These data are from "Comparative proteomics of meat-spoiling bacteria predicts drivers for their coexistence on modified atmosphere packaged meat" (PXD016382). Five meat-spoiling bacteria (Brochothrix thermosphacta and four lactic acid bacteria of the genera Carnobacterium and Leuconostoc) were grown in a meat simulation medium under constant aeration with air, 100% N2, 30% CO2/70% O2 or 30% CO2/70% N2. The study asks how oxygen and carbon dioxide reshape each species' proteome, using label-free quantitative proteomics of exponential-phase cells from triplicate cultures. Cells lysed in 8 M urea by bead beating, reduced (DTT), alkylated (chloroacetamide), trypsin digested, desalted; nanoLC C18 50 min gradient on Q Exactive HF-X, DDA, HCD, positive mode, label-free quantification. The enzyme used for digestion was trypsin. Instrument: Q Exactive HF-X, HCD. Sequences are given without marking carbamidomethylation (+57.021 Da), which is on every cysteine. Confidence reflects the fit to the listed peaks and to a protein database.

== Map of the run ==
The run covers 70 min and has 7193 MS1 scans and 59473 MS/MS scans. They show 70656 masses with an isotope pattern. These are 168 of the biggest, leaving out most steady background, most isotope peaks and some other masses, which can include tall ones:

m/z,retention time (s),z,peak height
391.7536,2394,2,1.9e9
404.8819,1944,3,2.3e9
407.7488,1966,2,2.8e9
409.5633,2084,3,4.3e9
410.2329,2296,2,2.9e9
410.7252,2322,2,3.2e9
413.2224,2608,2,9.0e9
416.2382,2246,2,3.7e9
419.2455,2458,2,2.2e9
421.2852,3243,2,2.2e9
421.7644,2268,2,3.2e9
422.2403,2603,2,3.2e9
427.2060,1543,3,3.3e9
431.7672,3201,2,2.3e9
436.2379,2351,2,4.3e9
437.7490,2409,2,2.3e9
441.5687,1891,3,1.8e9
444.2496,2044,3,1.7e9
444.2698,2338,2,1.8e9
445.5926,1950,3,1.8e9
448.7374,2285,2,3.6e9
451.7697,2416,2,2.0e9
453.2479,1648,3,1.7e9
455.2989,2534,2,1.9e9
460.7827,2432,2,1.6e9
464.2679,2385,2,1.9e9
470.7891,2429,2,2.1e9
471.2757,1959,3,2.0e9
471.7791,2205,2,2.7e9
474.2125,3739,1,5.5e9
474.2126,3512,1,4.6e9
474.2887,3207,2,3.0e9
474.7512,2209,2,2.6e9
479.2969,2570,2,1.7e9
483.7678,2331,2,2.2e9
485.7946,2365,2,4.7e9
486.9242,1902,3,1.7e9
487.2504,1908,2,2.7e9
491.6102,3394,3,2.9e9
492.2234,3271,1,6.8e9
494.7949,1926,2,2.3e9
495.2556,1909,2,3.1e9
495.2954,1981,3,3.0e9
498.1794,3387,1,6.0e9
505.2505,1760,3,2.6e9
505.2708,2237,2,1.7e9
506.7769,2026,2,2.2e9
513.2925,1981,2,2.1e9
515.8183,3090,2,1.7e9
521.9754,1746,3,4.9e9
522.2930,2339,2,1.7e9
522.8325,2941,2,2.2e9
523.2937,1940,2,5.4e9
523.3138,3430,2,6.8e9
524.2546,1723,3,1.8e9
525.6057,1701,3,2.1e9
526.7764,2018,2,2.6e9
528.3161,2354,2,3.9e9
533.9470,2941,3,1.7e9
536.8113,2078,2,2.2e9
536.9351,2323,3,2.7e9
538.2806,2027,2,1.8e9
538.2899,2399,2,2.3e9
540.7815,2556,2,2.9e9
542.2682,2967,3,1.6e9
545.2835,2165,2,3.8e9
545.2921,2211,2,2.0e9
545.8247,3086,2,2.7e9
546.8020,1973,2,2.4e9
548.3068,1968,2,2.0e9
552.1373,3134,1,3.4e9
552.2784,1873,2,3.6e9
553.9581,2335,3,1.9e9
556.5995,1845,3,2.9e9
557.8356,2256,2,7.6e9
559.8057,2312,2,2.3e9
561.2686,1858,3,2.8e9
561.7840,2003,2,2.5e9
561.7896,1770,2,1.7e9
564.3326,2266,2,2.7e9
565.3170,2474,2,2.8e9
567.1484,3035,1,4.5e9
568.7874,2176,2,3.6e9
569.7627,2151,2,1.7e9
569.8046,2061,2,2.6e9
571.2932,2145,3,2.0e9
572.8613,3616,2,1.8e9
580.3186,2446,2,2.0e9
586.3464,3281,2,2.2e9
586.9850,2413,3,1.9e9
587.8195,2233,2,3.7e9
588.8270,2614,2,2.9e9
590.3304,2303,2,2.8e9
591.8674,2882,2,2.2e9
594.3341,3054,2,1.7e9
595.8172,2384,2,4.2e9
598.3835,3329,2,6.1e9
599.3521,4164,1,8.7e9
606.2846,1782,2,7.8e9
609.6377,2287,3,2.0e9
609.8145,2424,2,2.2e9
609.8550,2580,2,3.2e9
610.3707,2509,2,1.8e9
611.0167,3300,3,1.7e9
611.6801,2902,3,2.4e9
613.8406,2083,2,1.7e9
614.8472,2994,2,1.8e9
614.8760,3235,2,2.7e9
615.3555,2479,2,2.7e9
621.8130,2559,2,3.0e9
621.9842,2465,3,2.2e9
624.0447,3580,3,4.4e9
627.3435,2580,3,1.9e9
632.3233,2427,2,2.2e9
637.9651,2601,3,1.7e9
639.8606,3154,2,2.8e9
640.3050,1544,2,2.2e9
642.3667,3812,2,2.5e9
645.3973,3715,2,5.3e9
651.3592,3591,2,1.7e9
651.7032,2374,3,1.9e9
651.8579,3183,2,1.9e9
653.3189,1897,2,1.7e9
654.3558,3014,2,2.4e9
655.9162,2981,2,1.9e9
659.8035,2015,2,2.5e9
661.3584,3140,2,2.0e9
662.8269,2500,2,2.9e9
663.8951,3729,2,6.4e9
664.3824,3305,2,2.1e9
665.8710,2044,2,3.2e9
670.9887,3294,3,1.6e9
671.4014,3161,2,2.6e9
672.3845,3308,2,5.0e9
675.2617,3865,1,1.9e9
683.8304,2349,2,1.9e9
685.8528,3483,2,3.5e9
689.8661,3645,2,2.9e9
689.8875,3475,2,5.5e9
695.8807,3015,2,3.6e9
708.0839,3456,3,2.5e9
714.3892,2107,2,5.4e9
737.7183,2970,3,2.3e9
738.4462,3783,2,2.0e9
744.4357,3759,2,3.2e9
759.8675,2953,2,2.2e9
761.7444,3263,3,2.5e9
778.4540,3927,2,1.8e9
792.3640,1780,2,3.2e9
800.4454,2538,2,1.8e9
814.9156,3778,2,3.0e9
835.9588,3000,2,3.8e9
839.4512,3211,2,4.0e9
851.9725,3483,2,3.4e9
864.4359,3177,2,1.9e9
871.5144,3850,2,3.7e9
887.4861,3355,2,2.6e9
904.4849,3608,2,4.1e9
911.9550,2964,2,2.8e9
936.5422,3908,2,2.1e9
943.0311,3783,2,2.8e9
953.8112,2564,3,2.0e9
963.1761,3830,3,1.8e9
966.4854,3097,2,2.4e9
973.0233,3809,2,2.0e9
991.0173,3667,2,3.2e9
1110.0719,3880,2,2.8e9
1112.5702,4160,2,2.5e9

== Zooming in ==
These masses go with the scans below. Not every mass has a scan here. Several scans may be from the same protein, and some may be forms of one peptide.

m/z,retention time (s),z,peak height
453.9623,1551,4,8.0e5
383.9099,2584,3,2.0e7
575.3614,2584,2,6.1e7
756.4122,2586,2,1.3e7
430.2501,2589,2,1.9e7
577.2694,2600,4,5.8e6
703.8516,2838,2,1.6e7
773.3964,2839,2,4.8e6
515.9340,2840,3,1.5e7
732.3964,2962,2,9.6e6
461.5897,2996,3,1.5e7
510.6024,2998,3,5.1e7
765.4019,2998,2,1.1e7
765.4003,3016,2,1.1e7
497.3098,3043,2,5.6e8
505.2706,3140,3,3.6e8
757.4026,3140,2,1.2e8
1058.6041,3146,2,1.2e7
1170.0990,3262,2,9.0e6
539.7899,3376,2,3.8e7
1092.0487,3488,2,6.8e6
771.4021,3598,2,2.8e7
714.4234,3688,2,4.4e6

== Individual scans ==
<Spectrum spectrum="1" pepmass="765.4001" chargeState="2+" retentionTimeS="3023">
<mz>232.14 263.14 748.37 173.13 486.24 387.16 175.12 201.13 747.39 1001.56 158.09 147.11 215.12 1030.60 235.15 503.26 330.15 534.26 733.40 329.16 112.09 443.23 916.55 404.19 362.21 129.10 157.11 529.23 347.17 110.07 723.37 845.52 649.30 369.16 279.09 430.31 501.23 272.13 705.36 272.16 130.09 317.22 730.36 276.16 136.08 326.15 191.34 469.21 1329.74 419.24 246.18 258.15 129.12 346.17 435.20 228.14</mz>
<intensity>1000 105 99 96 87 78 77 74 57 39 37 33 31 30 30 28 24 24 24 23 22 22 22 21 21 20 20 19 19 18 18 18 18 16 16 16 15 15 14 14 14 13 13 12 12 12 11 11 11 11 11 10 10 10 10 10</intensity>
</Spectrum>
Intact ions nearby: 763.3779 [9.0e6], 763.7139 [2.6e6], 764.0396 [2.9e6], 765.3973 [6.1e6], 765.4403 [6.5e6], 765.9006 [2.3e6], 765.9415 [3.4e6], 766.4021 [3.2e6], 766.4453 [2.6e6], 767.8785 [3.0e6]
Matches: {"M(ox)MLHPSIDSLLEK": "60%", "MM(ox)LHPSIDSLLEK": "30%"}
Protein: DNA-directed RNA polymerase subunit omega (rpoZ, A0A2R8A1B2)
Fragment annotation for the leading candidate: 110.07 (imm H); 129.10 (y1-H2O); 130.09 (y1-NH3); 147.11 (y1); 258.15 (y2-H2O); 276.16 (y2); 279.09 (b2); 501.23 (a4); 529.23 (b4); 733.40 (prec-CH4SO++); 1001.56 (y9)

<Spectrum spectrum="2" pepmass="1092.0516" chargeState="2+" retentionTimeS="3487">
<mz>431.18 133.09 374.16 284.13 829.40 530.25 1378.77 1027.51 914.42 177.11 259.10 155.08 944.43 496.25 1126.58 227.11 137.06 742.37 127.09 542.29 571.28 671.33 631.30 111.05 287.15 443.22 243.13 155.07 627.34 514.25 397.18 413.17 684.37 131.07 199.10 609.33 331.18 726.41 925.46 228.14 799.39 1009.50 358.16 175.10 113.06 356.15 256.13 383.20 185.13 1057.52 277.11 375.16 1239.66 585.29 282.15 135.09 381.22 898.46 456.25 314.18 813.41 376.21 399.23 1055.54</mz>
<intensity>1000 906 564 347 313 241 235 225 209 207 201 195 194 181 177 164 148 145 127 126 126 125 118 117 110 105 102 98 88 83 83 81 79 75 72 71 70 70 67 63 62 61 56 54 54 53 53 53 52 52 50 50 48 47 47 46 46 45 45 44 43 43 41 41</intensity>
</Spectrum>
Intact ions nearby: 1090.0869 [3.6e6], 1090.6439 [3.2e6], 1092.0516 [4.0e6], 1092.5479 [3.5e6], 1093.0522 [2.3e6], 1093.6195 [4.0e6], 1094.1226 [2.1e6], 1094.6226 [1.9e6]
Matches: {"ALEEVEAGDLVIDPTTVGPEE": "99%"}
Protein: DNA-directed RNA polymerase subunit omega (rpoZ, A0A2R8A1B2)
Fragment annotation: 127.09 (int GP-CO); 155.08 (int GP); 185.13 (b2); 227.11 (int PE); 259.10 (y2-H2O); 277.11 (y2); 284.13 (int GPE); 314.18 (b3); 356.15 (y3-H2O); 358.16 (int EEV); 374.16 (y3); 383.20 (int VGPE); 399.23 (int PTTV); 413.17 (y4-H2O); 431.18 (y4); 443.22 (b4); 456.25 (int PTTVG); 530.25 (y5); 542.29 (b5); 631.30 (y6); 671.33 (b6); 742.37 (b7); 799.39 (b8); 829.40 (y8); 914.42 (b9); 944.43 (y9); 1009.50 (b10-H2O); 1027.51 (b10); 1057.52 (y10); 1126.58 (b11); 1239.66 (b12)

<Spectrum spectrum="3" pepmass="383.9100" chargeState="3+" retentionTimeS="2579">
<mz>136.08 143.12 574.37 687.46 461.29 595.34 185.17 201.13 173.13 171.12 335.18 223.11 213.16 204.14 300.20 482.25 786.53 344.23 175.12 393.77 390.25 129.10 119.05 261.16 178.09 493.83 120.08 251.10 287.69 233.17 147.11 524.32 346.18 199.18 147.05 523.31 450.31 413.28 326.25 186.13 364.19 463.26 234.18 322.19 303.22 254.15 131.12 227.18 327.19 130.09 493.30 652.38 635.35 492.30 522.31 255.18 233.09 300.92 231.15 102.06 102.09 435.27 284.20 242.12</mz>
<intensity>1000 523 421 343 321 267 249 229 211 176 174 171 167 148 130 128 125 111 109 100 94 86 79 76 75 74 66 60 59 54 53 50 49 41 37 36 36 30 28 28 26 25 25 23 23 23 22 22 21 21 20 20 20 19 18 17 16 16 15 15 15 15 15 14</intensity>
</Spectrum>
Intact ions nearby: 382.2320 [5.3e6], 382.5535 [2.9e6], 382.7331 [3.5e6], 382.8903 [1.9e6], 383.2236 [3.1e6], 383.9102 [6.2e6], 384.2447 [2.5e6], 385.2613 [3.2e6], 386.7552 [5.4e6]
Matches: {"YSLVILASKR": "90%", "YSLVIIASKR": "10%"}
Protein: DNA-directed RNA polymerase subunit omega (rpoZ, A0A2R8A1B2)
Fragment annotation for the leading candidate: 136.08 (imm Y); 173.13 (int SL-CO); 175.12 (y1); 185.17 (int LV-CO); 199.18 (int IL-CO); 201.13 (int SL); 213.16 (int LV); 223.11 (a2); 227.18 (int IL); 231.15 (y4++); 233.09 (b2-H2O); 251.10 (b2); 287.69 (y5++); 300.20 (int SLV); 303.22 (y2); 326.25 (int LVI); 344.23 (y6++); 346.18 (b3-H2O); 364.19 (b3); 390.25 (y3); 393.77 (y7++); 413.28 (int SLVI); 435.27 (a4); 450.31 (y8++); 461.29 (y4); 463.26 (b4); 493.83 (y9++); 574.37 (y5); 687.46 (y6); 786.53 (y7)

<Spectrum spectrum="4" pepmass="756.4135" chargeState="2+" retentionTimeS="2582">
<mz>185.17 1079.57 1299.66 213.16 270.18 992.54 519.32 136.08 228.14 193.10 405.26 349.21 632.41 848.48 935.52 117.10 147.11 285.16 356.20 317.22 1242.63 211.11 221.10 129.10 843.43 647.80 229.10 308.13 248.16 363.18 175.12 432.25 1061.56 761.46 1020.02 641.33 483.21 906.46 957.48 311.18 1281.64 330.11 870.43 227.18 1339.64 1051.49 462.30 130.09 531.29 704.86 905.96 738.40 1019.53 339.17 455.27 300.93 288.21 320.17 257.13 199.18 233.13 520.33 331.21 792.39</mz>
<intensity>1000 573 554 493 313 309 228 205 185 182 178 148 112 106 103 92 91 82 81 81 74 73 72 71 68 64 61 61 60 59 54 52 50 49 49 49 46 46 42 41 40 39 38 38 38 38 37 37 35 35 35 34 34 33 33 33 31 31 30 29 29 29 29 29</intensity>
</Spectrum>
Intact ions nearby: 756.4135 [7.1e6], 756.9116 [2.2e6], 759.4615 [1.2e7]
Matches: {"LVGYSGSSEIGLTTK": "99%"}
Protein: Methylated-DNA--protein-cysteine methyltransferase (MX635_10355, A0AAW8RAK1)
Fragment annotation: 129.10 (y1-H2O); 130.09 (y1-NH3); 136.08 (imm Y); 147.11 (y1); 185.17 (a2); 193.10 (int GY-CO); 213.16 (b2); 221.10 (int GY); 248.16 (y2); 270.18 (b3); 308.13 (int GYS); 320.17 (int VGY); 349.21 (y3); 462.30 (y4); 519.32 (y5); 531.29 (y11-H2O++); 632.41 (y6); 641.33 (y13-H2O++); 761.46 (y7); 848.48 (y8); 935.52 (y9); 992.54 (y10); 1061.56 (y11-H2O); 1079.57 (y11); 1242.63 (y12); 1281.64 (y13-H2O); 1299.66 (y13)

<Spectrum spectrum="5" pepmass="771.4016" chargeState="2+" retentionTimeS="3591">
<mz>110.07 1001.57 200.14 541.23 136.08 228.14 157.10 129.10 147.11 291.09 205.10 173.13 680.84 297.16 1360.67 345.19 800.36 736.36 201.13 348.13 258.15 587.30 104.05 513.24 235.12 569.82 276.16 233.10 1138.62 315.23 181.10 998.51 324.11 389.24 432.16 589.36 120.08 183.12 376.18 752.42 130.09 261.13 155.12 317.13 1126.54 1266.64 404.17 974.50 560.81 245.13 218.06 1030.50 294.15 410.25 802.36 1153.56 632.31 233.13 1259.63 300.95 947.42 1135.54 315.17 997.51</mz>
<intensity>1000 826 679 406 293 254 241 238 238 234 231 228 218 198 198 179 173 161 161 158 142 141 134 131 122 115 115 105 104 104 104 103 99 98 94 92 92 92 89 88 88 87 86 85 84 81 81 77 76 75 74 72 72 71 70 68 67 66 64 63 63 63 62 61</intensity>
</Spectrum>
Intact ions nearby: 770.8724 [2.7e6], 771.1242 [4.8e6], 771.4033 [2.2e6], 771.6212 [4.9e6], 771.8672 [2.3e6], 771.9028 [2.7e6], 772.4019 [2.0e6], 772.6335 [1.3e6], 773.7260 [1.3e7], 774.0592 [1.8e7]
Matches: {"(fo)-MMLHPSIDSLLEK": "80%", "other": "20%"}
Protein: DNA-directed RNA polymerase subunit omega (rpoZ, A0A2R8A1B2), if the peptide is right
Fragment annotation: 104.05 (imm M); 110.07 (imm H); 129.10 (y1-H2O); 130.09 (y1-NH3); 147.11 (y1); 258.15 (y2-H2O); 276.16 (y2); 291.09 (b2); 376.18 (a3); 389.24 (y3); 404.17 (b3); 513.24 (a4); 541.23 (b4); 560.81 (y10-H2O++); 569.82 (y10++); 589.36 (y5); 1001.57 (y9); 1135.54 (b10-H2O); 1138.62 (y10); 1153.56 (b10); 1266.64 (b11)

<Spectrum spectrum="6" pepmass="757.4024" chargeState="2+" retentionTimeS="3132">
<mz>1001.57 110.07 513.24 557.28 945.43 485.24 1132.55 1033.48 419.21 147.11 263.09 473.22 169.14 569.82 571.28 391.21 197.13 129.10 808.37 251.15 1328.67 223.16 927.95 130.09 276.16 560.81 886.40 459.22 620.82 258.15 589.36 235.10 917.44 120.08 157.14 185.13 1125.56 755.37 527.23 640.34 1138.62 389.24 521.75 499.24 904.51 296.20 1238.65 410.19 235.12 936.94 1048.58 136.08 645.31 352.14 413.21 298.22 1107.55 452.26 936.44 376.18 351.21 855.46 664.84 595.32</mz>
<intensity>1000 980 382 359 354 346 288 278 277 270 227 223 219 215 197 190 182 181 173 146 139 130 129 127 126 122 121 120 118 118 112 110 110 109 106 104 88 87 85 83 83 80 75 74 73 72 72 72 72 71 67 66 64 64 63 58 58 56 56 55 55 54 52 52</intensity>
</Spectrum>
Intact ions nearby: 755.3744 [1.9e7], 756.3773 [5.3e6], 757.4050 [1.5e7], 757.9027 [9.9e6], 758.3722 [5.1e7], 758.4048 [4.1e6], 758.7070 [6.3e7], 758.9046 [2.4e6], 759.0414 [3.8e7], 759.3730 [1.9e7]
Matches: {"MMLHPSIDSLLEK": "99%"}
Protein: DNA-directed RNA polymerase subunit omega (rpoZ, A0A2R8A1B2)
Fragment annotation: 110.07 (imm H); 129.10 (y1-H2O); 130.09 (y1-NH3); 147.11 (y1); 223.16 (int LH-CO); 235.10 (a2); 235.12 (int HP); 251.15 (int LH); 258.15 (y2-H2O); 263.09 (b2); 276.16 (y2); 376.18 (b3); 389.24 (y3); 413.21 (int PSID); 485.24 (a4); 513.24 (b4); 560.81 (y10-H2O++); 569.82 (y10++); 589.36 (y5); 904.51 (y8); 1001.57 (y9); 1107.55 (b10-H2O); 1125.56 (b10); 1138.62 (y10); 1238.65 (b11)

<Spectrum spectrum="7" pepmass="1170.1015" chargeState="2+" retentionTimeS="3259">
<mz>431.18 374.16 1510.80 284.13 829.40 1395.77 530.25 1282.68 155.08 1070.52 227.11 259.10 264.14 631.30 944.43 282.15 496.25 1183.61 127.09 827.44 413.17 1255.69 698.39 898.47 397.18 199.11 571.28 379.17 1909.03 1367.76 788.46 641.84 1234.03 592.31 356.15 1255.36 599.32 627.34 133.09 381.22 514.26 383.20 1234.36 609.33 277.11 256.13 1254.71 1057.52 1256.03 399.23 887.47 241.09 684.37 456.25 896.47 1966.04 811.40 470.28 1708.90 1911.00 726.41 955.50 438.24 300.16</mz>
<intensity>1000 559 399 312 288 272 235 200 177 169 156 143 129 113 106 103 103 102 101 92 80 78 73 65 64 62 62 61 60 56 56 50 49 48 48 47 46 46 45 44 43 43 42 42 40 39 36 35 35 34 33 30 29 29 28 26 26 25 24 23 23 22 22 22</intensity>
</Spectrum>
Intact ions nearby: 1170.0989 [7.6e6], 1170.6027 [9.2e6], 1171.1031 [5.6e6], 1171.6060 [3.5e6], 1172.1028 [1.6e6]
Relative to scan 2, this peptide measures about 156.10 Da heavier. Recurring here: that scan's y2, y3, y4, y5, y6, y8, y9 and y10. Shifted by that mass: scan 2's b3 to 470.28 (b4 here), b4 to 599.32 (b5 here), b5 to 698.39 (b6 here), b6 to 827.44 (b7 here), b7 to 898.47 (b8 here).
Matches: {"RALEEVEAGDLVIDPTTVGPEE": "99%"}
Protein: DNA-directed RNA polymerase subunit omega (rpoZ, A0A2R8A1B2)
Fragment annotation: 127.09 (int GP-CO); 155.08 (int GP); 199.11 (int PT); 227.11 (int PE); 259.10 (y2-H2O); 277.11 (y2); 282.15 (int VEA-H2O); 284.13 (int GPE); 300.16 (int VEA); 356.15 (y3-H2O); 374.16 (y3); 383.20 (int VGPE); 399.23 (int PTTV); 413.17 (y4-H2O); 431.18 (y4); 456.25 (int PTTVG); 470.28 (b4); 530.25 (y5); 592.31 (b11++); 599.32 (b5); 631.30 (y6); 641.84 (b12++); 698.39 (b6); 811.40 (y8-H2O); 827.44 (b7); 829.40 (y8); 896.47 (b17-H2O++); 898.47 (b8); 944.43 (y9); 955.50 (b9); 1057.52 (y10); 1070.52 (b10); 1183.61 (b11); 1282.68 (b12); 1395.77 (b13); 1510.80 (b14); 1708.90 (b16); 1909.03 (b18); 1966.04 (b19)

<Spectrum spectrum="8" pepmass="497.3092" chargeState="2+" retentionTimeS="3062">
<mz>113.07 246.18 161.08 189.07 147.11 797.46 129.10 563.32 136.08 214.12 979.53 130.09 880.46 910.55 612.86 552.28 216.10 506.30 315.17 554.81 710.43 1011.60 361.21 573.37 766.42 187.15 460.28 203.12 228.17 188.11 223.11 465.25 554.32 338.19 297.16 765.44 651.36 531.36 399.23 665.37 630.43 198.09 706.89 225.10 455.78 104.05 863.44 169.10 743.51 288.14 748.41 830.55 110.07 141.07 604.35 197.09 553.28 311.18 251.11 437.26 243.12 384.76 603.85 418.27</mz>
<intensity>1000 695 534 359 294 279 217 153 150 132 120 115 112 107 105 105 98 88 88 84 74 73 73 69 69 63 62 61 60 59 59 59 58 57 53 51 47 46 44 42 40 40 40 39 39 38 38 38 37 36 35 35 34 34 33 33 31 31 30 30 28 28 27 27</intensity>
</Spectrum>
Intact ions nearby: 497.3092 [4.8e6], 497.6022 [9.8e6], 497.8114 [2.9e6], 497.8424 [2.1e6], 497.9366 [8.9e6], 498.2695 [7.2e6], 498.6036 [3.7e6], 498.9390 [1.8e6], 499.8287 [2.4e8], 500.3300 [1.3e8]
Relative to scan 3, this peptide measures about 156.10 Da lighter. Recurring here: that scan's b2. Shifted by that mass: that scan's y2 to 147.11 (y1 here), y5 to 418.27 (y4 here), y6 to 531.36 (y5 here), y7 to 630.43 (y6 here).
Matches: {"YSLVILASK": "80%", "YSLVIIASK": "5%"}
Protein: DNA-directed RNA polymerase subunit omega (rpoZ, A0A2R8A1B2)
Fragment annotation for the leading candidate: 129.10 (y1-H2O); 130.09 (y1-NH3); 136.08 (imm Y); 147.11 (y1); 223.11 (a2); 251.11 (b2); 418.27 (y4); 531.36 (y5); 630.43 (y6); 743.51 (y7); 830.55 (y8)

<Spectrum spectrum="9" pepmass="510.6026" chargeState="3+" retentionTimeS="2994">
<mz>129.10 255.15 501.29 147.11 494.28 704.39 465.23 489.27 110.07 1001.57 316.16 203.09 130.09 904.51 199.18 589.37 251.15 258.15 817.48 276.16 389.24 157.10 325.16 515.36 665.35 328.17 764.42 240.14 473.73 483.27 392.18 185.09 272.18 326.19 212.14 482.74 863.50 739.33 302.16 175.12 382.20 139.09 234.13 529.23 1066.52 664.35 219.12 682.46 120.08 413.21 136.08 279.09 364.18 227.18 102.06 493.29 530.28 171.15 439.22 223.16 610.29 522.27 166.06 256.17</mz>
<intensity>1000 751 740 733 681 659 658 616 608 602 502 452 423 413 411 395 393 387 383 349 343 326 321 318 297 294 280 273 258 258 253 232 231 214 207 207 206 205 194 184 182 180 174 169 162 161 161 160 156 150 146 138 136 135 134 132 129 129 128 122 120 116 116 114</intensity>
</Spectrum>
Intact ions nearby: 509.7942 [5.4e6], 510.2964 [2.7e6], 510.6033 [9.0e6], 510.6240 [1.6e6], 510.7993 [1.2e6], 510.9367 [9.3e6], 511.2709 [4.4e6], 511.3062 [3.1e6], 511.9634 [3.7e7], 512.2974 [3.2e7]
Compared with scan 6, the neutral mass is about 16.00 Da heavier. Shared peaks include scan 6's y1, y2, y3, y5, y8 and y9. Moved by the same mass: scan 6's b2 to 279.09, b3 to 392.18, b4 to 529.23.
Matches: {"M(ox)MLHPSIDSLLEK": "65%", "MM(ox)LHPSIDSLLEK": "30%"}
Protein: DNA-directed RNA polymerase subunit omega (rpoZ, A0A2R8A1B2)
Fragment annotation for the leading candidate: 102.06 (imm E); 110.07 (imm H); 129.10 (y1-H2O); 130.09 (y1-NH3); 147.11 (y1); 258.15 (y2-H2O); 276.16 (y2); 279.09 (b2); 316.16 (int SID); 328.17 (b3-CH4SO); 382.20 (int MLH); 389.24 (y3); 392.18 (b3); 413.21 (int PSID); 465.23 (b4-CH4SO); 489.27 (prec-CH4SO+++); 501.29 (y9++); 529.23 (b4); 589.37 (y5); 704.39 (y6); 817.48 (y7); 904.51 (y8); 1001.57 (y9)

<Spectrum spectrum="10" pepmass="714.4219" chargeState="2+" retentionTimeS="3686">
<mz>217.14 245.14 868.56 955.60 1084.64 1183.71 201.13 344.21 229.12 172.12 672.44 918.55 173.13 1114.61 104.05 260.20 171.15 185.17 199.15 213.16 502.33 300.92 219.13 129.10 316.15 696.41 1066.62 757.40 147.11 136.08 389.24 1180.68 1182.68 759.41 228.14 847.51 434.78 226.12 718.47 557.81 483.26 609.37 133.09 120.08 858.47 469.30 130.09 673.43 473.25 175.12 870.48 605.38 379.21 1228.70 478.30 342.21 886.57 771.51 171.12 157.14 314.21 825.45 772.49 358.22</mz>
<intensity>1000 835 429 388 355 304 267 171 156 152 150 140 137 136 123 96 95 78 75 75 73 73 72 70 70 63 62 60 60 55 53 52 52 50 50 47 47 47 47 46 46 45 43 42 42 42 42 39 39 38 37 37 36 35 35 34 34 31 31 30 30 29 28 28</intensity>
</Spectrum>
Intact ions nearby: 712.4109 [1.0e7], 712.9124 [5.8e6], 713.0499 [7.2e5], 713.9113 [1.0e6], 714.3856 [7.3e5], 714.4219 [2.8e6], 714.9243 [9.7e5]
Matches: {"MLVESPVGLLELK": "99%"}
Protein: Methylated-DNA--protein-cysteine methyltransferase (MX635_10355, A0AAW8RAK1)
Fragment annotation: 104.05 (imm M); 129.10 (y1-H2O); 130.09 (y1-NH3); 147.11 (y1); 171.12 (int GL); 185.17 (int LV-CO); 201.13 (int VE-CO); 213.16 (int LV); 217.14 (a2); 229.12 (int VE); 245.14 (b2); 260.20 (y2); 316.15 (int VES); 342.21 (int LVE); 344.21 (b3); 389.24 (y3); 434.78 (y8++); 469.30 (y9-H2O++); 473.25 (b4); 478.30 (y9++); 502.33 (y4); 609.37 (int PVGLLE); 672.44 (y6); 771.51 (y7); 868.56 (y8); 955.60 (y9); 1084.64 (y10); 1183.71 (y11)

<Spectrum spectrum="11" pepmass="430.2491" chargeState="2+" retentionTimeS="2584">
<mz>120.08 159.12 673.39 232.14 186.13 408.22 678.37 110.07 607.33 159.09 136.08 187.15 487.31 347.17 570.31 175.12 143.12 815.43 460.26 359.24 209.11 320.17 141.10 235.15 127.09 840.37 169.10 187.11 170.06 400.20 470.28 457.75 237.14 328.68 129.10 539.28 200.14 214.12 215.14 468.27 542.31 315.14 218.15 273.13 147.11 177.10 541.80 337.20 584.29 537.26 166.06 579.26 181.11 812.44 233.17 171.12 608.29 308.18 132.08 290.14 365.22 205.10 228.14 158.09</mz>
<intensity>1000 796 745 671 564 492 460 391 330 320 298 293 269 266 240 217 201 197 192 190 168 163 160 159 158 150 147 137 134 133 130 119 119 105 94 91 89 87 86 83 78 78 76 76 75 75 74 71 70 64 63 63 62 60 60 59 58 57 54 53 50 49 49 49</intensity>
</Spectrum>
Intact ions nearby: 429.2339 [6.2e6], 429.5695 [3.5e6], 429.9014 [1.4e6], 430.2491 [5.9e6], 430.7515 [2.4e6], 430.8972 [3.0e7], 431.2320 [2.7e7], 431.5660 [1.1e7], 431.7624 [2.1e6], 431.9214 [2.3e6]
Matches: {"SVWQALR": "45%", "other": "55%"}
Protein: Methylated-DNA--protein-cysteine methyltransferase (MX635_10355, A0AAW8RAK1), if the peptide is right
Fragment annotation: 158.09 (y1-NH3); 159.09 (imm W); 159.12 (a2); 169.10 (b2-H2O); 175.12 (y1); 187.11 (b2); 328.68 (y5-NH3++); 337.20 (y5++); 359.24 (y3); 470.28 (y4-NH3); 487.31 (y4); 673.39 (y5)
Apparently also in the isolation window: NVYVHAFLDGR, charge 3, m/z 430.90; its peaks: 214.12 (b2); 232.14 (y2); 460.26 (y4); 607.33 (y5); 678.37 (y6); 815.43 (y7)

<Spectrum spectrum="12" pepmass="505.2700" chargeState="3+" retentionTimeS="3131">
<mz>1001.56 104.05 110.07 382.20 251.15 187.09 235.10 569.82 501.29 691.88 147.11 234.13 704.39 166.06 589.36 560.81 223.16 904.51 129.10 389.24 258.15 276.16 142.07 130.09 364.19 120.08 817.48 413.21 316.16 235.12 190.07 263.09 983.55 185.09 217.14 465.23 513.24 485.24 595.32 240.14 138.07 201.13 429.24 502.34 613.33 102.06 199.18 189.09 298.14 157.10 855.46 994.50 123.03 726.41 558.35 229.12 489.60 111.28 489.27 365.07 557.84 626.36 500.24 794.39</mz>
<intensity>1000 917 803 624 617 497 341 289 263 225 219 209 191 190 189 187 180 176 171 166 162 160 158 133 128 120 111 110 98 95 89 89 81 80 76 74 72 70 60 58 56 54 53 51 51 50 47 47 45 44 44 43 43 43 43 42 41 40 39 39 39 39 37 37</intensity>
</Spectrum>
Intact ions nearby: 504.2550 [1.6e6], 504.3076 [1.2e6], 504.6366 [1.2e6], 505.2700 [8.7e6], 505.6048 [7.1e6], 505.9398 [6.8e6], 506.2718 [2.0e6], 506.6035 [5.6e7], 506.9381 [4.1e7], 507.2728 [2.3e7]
Same neutral mass as scan 6, in a different charge state and at about the same time. The peaks in common include that scan's b4, y1, y2, y3, y5, y8, y9 and y10++.
Matches: {"MMLHPSIDSLLEK": "99%"}
Protein: DNA-directed RNA polymerase subunit omega (rpoZ, A0A2R8A1B2)
Fragment annotation: 102.06 (imm E); 104.05 (imm M); 110.07 (imm H); 129.10 (y1-H2O); 130.09 (y1-NH3); 147.11 (y1); 157.10 (int PS-CO); 185.09 (int PS); 201.13 (int SI); 223.16 (int LH-CO); 229.12 (int ID); 235.10 (a2); 235.12 (int HP); 251.15 (int LH); 258.15 (y2-H2O); 263.09 (b2); 276.16 (y2); 298.14 (int SID-H2O); 316.16 (int SID); 382.20 (int MLH); 389.24 (y3); 413.21 (int PSID); 429.24 (int IDSL); 485.24 (a4); 500.24 (int PSIDS); 501.29 (y9++); 513.24 (b4); 560.81 (y10-H2O++); 569.82 (y10++); 589.36 (y5); 613.33 (int PSIDSL); 626.36 (y11++); 691.88 (y12++); 704.39 (y6); 817.48 (y7); 904.51 (y8); 983.55 (y9-H2O); 1001.56 (y9)

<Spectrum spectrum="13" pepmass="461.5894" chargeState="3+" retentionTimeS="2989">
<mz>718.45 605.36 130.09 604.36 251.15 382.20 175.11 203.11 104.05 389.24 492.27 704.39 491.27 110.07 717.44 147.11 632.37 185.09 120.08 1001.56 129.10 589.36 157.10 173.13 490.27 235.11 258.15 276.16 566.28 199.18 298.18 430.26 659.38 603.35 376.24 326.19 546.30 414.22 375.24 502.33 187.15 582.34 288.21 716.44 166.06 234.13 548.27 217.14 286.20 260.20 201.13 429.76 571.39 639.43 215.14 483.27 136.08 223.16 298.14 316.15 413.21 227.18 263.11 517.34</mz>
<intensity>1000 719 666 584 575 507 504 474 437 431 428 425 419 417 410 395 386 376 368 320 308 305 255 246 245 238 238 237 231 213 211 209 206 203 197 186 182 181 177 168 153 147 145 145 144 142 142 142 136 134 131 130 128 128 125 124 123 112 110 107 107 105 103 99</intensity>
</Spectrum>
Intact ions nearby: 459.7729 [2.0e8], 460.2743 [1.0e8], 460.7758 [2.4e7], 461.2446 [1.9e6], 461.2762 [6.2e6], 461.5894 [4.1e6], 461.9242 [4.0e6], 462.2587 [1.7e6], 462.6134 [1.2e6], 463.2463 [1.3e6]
Compared with scan 12, the neutral mass is about 131.04 Da lighter. The peaks in common include scan 12's y1, y2, y3, y5, y6 and y9. Moved by the same mass: scan 12's b4 to 382.20 (b3 here).
Matches: {"MLHPSIDSLLEK": "99%"}
Protein: DNA-directed RNA polymerase subunit omega (rpoZ, A0A2R8A1B2)
Fragment annotation: 104.05 (imm M); 110.07 (imm H); 129.10 (y1-H2O); 130.09 (y1-NH3); 147.11 (y1); 217.14 (a2); 258.15 (y2-H2O); 276.16 (y2); 298.14 (int SID-H2O); 298.18 (int PSI); 316.15 (int SID); 382.20 (b3); 389.24 (y3); 413.21 (int PSID); 502.33 (y4); 548.27 (b5-H2O); 566.28 (b5); 589.36 (y5); 704.39 (y6); 1001.56 (y9)

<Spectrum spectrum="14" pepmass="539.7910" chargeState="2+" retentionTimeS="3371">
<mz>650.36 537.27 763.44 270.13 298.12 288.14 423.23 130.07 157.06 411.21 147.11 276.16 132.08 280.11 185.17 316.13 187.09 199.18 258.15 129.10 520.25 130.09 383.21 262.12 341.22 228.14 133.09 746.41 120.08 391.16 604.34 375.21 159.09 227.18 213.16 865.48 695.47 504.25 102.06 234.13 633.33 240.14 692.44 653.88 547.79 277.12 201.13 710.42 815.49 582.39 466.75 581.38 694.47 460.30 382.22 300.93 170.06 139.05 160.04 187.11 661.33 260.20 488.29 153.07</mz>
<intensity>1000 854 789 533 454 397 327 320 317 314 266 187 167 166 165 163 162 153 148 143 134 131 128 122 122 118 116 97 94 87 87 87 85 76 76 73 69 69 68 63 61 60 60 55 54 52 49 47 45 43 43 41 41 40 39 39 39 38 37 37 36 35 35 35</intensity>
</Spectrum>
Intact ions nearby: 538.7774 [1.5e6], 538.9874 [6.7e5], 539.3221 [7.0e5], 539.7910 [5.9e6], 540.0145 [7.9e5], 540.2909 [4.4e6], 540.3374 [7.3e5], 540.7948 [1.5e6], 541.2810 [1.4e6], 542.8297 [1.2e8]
Matches: {"EWLLNFEK": "99%"}
Protein: Methylated-DNA--protein-cysteine methyltransferase (MX635_10355, A0AAW8RAK1)
Fragment annotation: 102.06 (a1); 120.08 (imm F); 129.10 (y1-H2O); 130.09 (y1-NH3); 147.11 (y1); 159.09 (imm W); 199.18 (int LL-CO); 227.18 (int LL); 228.14 (int LN); 234.13 (int NF-CO); 258.15 (y2-H2O); 262.12 (int NF); 276.16 (y2); 277.12 (int FE); 288.14 (a2); 298.12 (b2-H2O); 316.13 (b2); 341.22 (int LLN); 375.21 (int LNF); 382.22 (y6++); 411.21 (b3-H2O); 423.23 (y3); 466.75 (y7-NH3++); 488.29 (int LLNF); 504.25 (int LNFE); 520.25 (y4-NH3); 537.27 (y4); 633.33 (y5-NH3); 650.36 (y5); 746.41 (y6-NH3); 763.44 (y6)

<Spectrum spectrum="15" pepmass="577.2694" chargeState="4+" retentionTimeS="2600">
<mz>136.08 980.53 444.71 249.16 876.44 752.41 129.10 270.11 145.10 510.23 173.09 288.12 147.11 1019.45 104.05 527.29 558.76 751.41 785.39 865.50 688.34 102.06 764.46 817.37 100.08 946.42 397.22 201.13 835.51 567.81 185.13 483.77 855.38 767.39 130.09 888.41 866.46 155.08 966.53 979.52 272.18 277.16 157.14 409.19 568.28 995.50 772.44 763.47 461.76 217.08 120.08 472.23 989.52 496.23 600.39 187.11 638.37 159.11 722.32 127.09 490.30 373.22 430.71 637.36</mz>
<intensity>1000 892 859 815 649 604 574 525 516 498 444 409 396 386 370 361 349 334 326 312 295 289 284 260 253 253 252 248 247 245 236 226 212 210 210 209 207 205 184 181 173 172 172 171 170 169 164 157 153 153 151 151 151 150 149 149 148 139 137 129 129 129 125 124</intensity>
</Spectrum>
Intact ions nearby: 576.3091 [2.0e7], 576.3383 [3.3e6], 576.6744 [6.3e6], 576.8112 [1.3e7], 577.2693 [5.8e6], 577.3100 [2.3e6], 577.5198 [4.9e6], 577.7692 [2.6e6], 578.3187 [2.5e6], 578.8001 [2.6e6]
Matches: {"AHELHDNAMPMLEEYQSYK": "90%"}
Protein: DNA-directed RNA polymerase subunit omega (rpoZ, A0A2R8A1B2)
Fragment annotation: 102.06 (imm E); 104.05 (imm M); 129.10 (y1-H2O); 130.09 (y1-NH3); 136.08 (imm Y); 147.11 (y1); 397.22 (y3); 409.19 (b7++); 444.71 (b8++); 510.23 (b9++); 558.76 (b10++); 688.34 (y5); 817.37 (b7); 888.41 (b8); 946.42 (y7); 1019.45 (b9)
Apparently also in the isolation window: ATDINFTIEK, charge 2, m/z 576.31; its peaks: 173.09 (b2); 288.12 (b3); 637.36 (y5); 751.41 (y6); 979.52 (y8)

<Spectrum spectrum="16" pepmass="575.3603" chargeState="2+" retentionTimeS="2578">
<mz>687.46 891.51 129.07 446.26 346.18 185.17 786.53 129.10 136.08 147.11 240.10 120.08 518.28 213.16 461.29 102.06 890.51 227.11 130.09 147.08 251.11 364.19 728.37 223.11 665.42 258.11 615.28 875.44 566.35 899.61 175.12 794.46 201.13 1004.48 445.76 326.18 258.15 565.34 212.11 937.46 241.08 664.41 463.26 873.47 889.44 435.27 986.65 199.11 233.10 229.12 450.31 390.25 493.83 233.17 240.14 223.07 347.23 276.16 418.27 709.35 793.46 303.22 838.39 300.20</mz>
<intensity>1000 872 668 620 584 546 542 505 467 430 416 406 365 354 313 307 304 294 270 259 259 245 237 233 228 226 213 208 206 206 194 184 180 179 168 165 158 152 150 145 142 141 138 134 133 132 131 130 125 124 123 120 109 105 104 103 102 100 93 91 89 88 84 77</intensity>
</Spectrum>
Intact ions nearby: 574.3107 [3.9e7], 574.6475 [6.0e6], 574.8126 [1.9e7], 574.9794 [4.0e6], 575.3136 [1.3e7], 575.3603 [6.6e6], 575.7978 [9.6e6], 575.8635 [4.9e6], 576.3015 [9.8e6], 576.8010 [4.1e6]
Same neutral mass as scan 3, in a different charge state and at about the same time. The peaks in common include scan 3's y1, y2, y3, y4, y6, y7, y8++ and y9++.
Matches: {"YSLVILASKR": "90%", "YSLVIIASKR": "10%"}
Protein: DNA-directed RNA polymerase subunit omega (rpoZ, A0A2R8A1B2)
Fragment annotation for the leading candidate: 136.08 (imm Y); 175.12 (y1); 223.11 (a2); 233.10 (b2-H2O); 251.11 (b2); 300.20 (int SLV); 303.22 (y2); 346.18 (b3-H2O); 364.19 (b3); 390.25 (y3); 435.27 (a4); 450.31 (y8++); 461.29 (y4); 463.26 (b4); 493.83 (y9++); 687.46 (y6); 786.53 (y7); 899.61 (y8); 986.65 (y9)

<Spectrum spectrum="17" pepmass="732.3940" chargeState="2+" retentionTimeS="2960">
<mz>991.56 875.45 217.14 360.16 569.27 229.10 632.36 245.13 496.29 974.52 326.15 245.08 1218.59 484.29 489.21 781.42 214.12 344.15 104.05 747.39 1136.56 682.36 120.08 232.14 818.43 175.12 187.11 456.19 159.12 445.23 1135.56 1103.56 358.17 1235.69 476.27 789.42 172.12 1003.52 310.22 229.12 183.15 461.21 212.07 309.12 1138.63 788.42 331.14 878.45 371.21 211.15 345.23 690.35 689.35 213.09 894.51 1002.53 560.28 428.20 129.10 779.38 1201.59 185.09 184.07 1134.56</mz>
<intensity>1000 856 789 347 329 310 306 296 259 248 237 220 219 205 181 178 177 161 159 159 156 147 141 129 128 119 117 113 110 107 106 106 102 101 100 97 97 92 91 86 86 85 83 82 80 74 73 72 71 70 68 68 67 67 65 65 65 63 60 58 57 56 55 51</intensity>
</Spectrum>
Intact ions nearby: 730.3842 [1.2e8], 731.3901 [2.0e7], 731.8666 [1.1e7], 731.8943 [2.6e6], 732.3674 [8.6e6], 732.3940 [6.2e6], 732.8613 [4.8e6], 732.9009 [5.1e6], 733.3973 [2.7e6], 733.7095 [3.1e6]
Matches: {"NNPFPIVIPCHR": "99%"}
Protein: Methylated-DNA--protein-cysteine methyltransferase (MX635_10355, A0AAW8RAK1)
Fragment annotation: 120.08 (imm F); 175.12 (y1); 212.07 (b2-NH3); 229.10 (b2); 309.12 (b3-NH3); 310.22 (int PIV); 326.15 (b3); 456.19 (b4-NH3); 496.29 (y8++); 569.27 (y4); 682.36 (y5); 781.42 (y6); 894.51 (y7); 991.56 (y8); 1138.63 (y9); 1235.69 (y10)
Apparently also in the isolation window: MLDEVGADGVMIGR, charge 2, m/z 731.86; its peaks: 232.14 (y2); 245.13 (b2); 345.23 (y3); 360.16 (b3); 476.27 (y4); 489.21 (b4); 632.36 (y6); 747.39 (y7); 818.43 (y8); 875.45 (y9); 974.52 (y10); 1103.56 (y11); 1218.59 (y12)

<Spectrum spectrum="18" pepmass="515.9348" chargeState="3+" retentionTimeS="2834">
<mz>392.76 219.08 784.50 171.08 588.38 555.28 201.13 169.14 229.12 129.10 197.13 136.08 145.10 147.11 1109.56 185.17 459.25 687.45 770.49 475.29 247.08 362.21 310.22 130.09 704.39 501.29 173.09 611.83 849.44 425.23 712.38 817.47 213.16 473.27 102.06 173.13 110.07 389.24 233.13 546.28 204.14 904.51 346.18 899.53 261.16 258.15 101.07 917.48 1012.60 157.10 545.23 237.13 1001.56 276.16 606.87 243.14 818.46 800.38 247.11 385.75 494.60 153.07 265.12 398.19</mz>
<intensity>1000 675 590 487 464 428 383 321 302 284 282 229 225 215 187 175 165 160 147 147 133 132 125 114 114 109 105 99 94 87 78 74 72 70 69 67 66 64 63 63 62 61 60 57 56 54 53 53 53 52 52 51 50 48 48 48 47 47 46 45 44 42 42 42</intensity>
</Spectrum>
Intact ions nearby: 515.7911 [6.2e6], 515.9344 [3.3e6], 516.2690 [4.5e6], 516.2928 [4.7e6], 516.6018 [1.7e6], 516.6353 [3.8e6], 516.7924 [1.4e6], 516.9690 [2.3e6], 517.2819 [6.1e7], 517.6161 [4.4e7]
Relative to scan 6, this peptide measures about 31.99 Da heavier. The peaks in common include scan 6's y1, y2, y3, y8 and y9. Shifted by that mass: scan 6's b4 to 545.23.
Matches: {"M(ox)M(ox)LHPSIDSLLEK": "90%"}
Protein: DNA-directed RNA polymerase subunit omega (rpoZ, A0A2R8A1B2)
Fragment annotation: 102.06 (imm E); 110.07 (imm H); 129.10 (y1-H2O); 130.09 (y1-NH3); 147.11 (y1); 258.15 (y2-H2O); 276.16 (y2); 389.24 (y3); 494.60 (prec-CH4SO+++); 501.29 (y9++); 545.23 (b4); 704.39 (y6); 817.47 (y7); 904.51 (y8); 1001.56 (y9)
Apparently also in the isolation window: DMPVLLTNK, charge 2, m/z 515.79; its peaks: 247.08 (b2); 261.16 (y2); 362.21 (y3); 475.29 (y4); 588.38 (y5); 687.45 (y6); 784.50 (y7)

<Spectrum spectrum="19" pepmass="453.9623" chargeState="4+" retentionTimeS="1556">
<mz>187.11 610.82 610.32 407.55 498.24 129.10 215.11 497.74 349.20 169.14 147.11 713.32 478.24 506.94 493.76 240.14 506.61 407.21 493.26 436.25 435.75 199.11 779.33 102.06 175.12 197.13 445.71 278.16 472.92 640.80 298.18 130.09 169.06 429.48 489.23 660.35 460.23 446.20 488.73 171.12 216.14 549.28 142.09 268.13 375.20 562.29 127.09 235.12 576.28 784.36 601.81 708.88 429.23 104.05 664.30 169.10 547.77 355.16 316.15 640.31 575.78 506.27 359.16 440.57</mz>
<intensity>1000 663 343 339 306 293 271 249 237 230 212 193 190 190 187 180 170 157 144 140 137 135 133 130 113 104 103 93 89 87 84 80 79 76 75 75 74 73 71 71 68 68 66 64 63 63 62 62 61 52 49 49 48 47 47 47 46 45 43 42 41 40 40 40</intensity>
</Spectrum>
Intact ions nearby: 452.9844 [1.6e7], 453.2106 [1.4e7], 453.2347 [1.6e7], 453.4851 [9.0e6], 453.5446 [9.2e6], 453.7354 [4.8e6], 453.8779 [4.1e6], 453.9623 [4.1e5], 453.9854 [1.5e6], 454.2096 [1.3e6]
Matches: no confident match

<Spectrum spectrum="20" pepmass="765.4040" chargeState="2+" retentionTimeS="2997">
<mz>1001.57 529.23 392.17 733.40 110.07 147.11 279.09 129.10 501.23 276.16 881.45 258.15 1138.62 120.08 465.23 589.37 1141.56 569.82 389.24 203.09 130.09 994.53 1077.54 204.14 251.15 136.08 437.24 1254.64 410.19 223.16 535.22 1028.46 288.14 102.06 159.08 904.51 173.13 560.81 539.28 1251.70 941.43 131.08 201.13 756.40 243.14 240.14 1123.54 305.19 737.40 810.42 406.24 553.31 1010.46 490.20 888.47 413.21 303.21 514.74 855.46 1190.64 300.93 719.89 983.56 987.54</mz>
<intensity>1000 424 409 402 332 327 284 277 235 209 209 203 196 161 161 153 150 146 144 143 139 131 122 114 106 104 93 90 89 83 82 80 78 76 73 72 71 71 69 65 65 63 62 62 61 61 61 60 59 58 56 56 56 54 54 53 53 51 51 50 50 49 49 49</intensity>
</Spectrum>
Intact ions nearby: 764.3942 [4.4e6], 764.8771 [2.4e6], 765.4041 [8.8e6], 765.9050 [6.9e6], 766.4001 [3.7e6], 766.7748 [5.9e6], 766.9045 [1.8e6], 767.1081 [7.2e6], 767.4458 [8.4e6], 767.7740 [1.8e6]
Against scan 18, this peptide measures about 15.99 Da lighter. The peaks in common include that scan's y1, y2, y3, y8 and y9. Shifted by that mass: scan 18's b4 to 529.23.
Matches: {"M(ox)MLHPSIDSLLEK": "55%", "MM(ox)LHPSIDSLLEK": "35%"}
Protein: DNA-directed RNA polymerase subunit omega (rpoZ, A0A2R8A1B2)
Fragment annotation for the leading candidate: 102.06 (imm E); 110.07 (imm H); 129.10 (y1-H2O); 130.09 (y1-NH3); 147.11 (y1); 173.13 (int SI-CO); 201.13 (int SI); 223.16 (int LH-CO); 243.14 (int LE); 251.15 (int LH); 258.15 (y2-H2O); 276.16 (y2); 279.09 (b2); 389.24 (y3); 392.17 (b3); 413.21 (int PSID); 465.23 (b4-CH4SO); 514.74 (b9++); 529.23 (b4); 560.81 (y10-H2O++); 569.82 (y10++); 589.37 (y5); 733.40 (prec-CH4SO++); 756.40 (prec-H2O++); 904.51 (y8); 941.43 (b8); 983.56 (y9-H2O); 1001.57 (y9); 1010.46 (b9-H2O); 1028.46 (b9); 1123.54 (b10-H2O); 1138.62 (y10); 1141.56 (b10); 1190.64 (b11-CH4SO); 1251.70 (y11); 1254.64 (b11)
Apparently also in the isolation window: SADNFIAEQFTTGK, charge 2, m/z 764.88; its peaks: 159.08 (b2); 204.14 (y2); 305.19 (y3); 406.24 (y4); 535.22 (b5); 553.31 (y5); 810.42 (y7); 881.45 (y8); 994.53 (y9)

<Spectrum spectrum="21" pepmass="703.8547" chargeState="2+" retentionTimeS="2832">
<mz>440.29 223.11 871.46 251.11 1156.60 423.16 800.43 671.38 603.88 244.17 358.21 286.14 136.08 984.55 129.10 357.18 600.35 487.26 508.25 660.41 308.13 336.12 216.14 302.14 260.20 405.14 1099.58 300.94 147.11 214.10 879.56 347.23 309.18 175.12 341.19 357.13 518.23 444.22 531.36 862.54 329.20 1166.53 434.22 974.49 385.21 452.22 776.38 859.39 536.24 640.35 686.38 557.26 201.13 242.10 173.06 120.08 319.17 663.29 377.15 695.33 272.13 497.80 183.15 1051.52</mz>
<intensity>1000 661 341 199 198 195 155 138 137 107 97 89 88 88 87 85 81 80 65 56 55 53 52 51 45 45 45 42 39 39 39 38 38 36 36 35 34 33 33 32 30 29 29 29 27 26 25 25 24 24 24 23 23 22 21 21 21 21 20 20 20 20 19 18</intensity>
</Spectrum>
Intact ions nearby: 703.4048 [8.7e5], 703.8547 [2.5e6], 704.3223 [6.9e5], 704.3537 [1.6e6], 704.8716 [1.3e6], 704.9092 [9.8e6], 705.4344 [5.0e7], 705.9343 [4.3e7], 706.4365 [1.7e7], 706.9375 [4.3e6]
Matches: {"SYGDIAEAIENPK": "99%"}
Protein: Methylated-DNA--protein-cysteine methyltransferase (MX635_10355, A0AAW8RAK1)
Fragment annotation: 129.10 (y1-H2O); 136.08 (imm Y); 147.11 (y1); 173.06 (int GD); 223.11 (a2); 244.17 (y2); 251.11 (b2); 272.13 (int AEA); 286.14 (int GDI); 308.13 (b3); 336.12 (int YGD); 341.19 (y3-NH3); 357.18 (int IEN); 358.21 (y3); 385.21 (int IAEA); 405.14 (b4-H2O); 423.16 (b4); 487.26 (y4); 508.25 (a5); 518.23 (b5-H2O); 536.24 (b5); 600.35 (y5); 671.38 (y6); 800.43 (y7); 871.46 (y8); 984.55 (y9); 1099.58 (y10); 1156.60 (y11)

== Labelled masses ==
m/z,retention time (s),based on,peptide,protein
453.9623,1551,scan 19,unlabelled,-
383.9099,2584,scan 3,YSLVILASKR,rpoZ
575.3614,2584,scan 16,YSLVILASKR,rpoZ
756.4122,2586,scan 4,LVGYSGSSEIGLTTK,Methylated-DNA--protein-cysteine methyltransferase (A0AAW8RAK1)
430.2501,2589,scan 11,SVWQALR (only a guess),"Methylated-DNA--protein-cysteine methyltransferase (A0AAW8RAK1), if the peptide is right"
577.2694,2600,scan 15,AHELHDNAMPMLEEYQSYK,rpoZ
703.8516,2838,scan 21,SYGDIAEAIENPK,Methylated-DNA--protein-cysteine methyltransferase (A0AAW8RAK1)
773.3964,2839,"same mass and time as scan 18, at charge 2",M(ox)M(ox)LHPSIDSLLEK,rpoZ
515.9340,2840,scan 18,M(ox)M(ox)LHPSIDSLLEK,rpoZ
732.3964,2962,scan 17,NNPFPIVIPCHR,Methylated-DNA--protein-cysteine methyltransferase (A0AAW8RAK1)
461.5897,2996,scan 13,MLHPSIDSLLEK,rpoZ
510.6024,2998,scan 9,M(ox)MLHPSIDSLLEK (site uncertain),rpoZ
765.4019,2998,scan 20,M(ox)MLHPSIDSLLEK (site uncertain),rpoZ
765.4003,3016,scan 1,M(ox)MLHPSIDSLLEK (site uncertain),rpoZ
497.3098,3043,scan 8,YSLVILASK (I or L uncertain),rpoZ
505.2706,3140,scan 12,MMLHPSIDSLLEK,rpoZ
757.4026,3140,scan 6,MMLHPSIDSLLEK,rpoZ
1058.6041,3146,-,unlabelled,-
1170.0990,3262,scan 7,RALEEVEAGDLVIDPTTVGPEE,rpoZ
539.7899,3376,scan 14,EWLLNFEK,Methylated-DNA--protein-cysteine methyltransferase (A0AAW8RAK1)
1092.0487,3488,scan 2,ALEEVEAGDLVIDPTTVGPEE,rpoZ
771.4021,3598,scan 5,(fo)-MMLHPSIDSLLEK (uncertain),"rpoZ, if the peptide is right"
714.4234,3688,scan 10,MLVESPVGLLELK,Methylated-DNA--protein-cysteine methyltransferase (A0AAW8RAK1)

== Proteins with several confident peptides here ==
- Scans 1, 2, 3, 6, 7, 8, 9, 12, 13, 15, 16, 18 and 20: 7 peptides of DNA-directed RNA polymerase subunit omega (rpoZ, A0A2R8A1B2). These scans cover residues 1-13, 18-46 and 50-71 of its 71 residues. Scan 5 may belong here too.
- Scans 4, 10, 14, 17 and 21: 5 peptides of Methylated-DNA--protein-cysteine methyltransferase (MX635_10355, A0AAW8RAK1). These scans cover residues 1-13, 90-102, 113-124 and 132-154 of its 163 residues. Scan 11 may belong here too.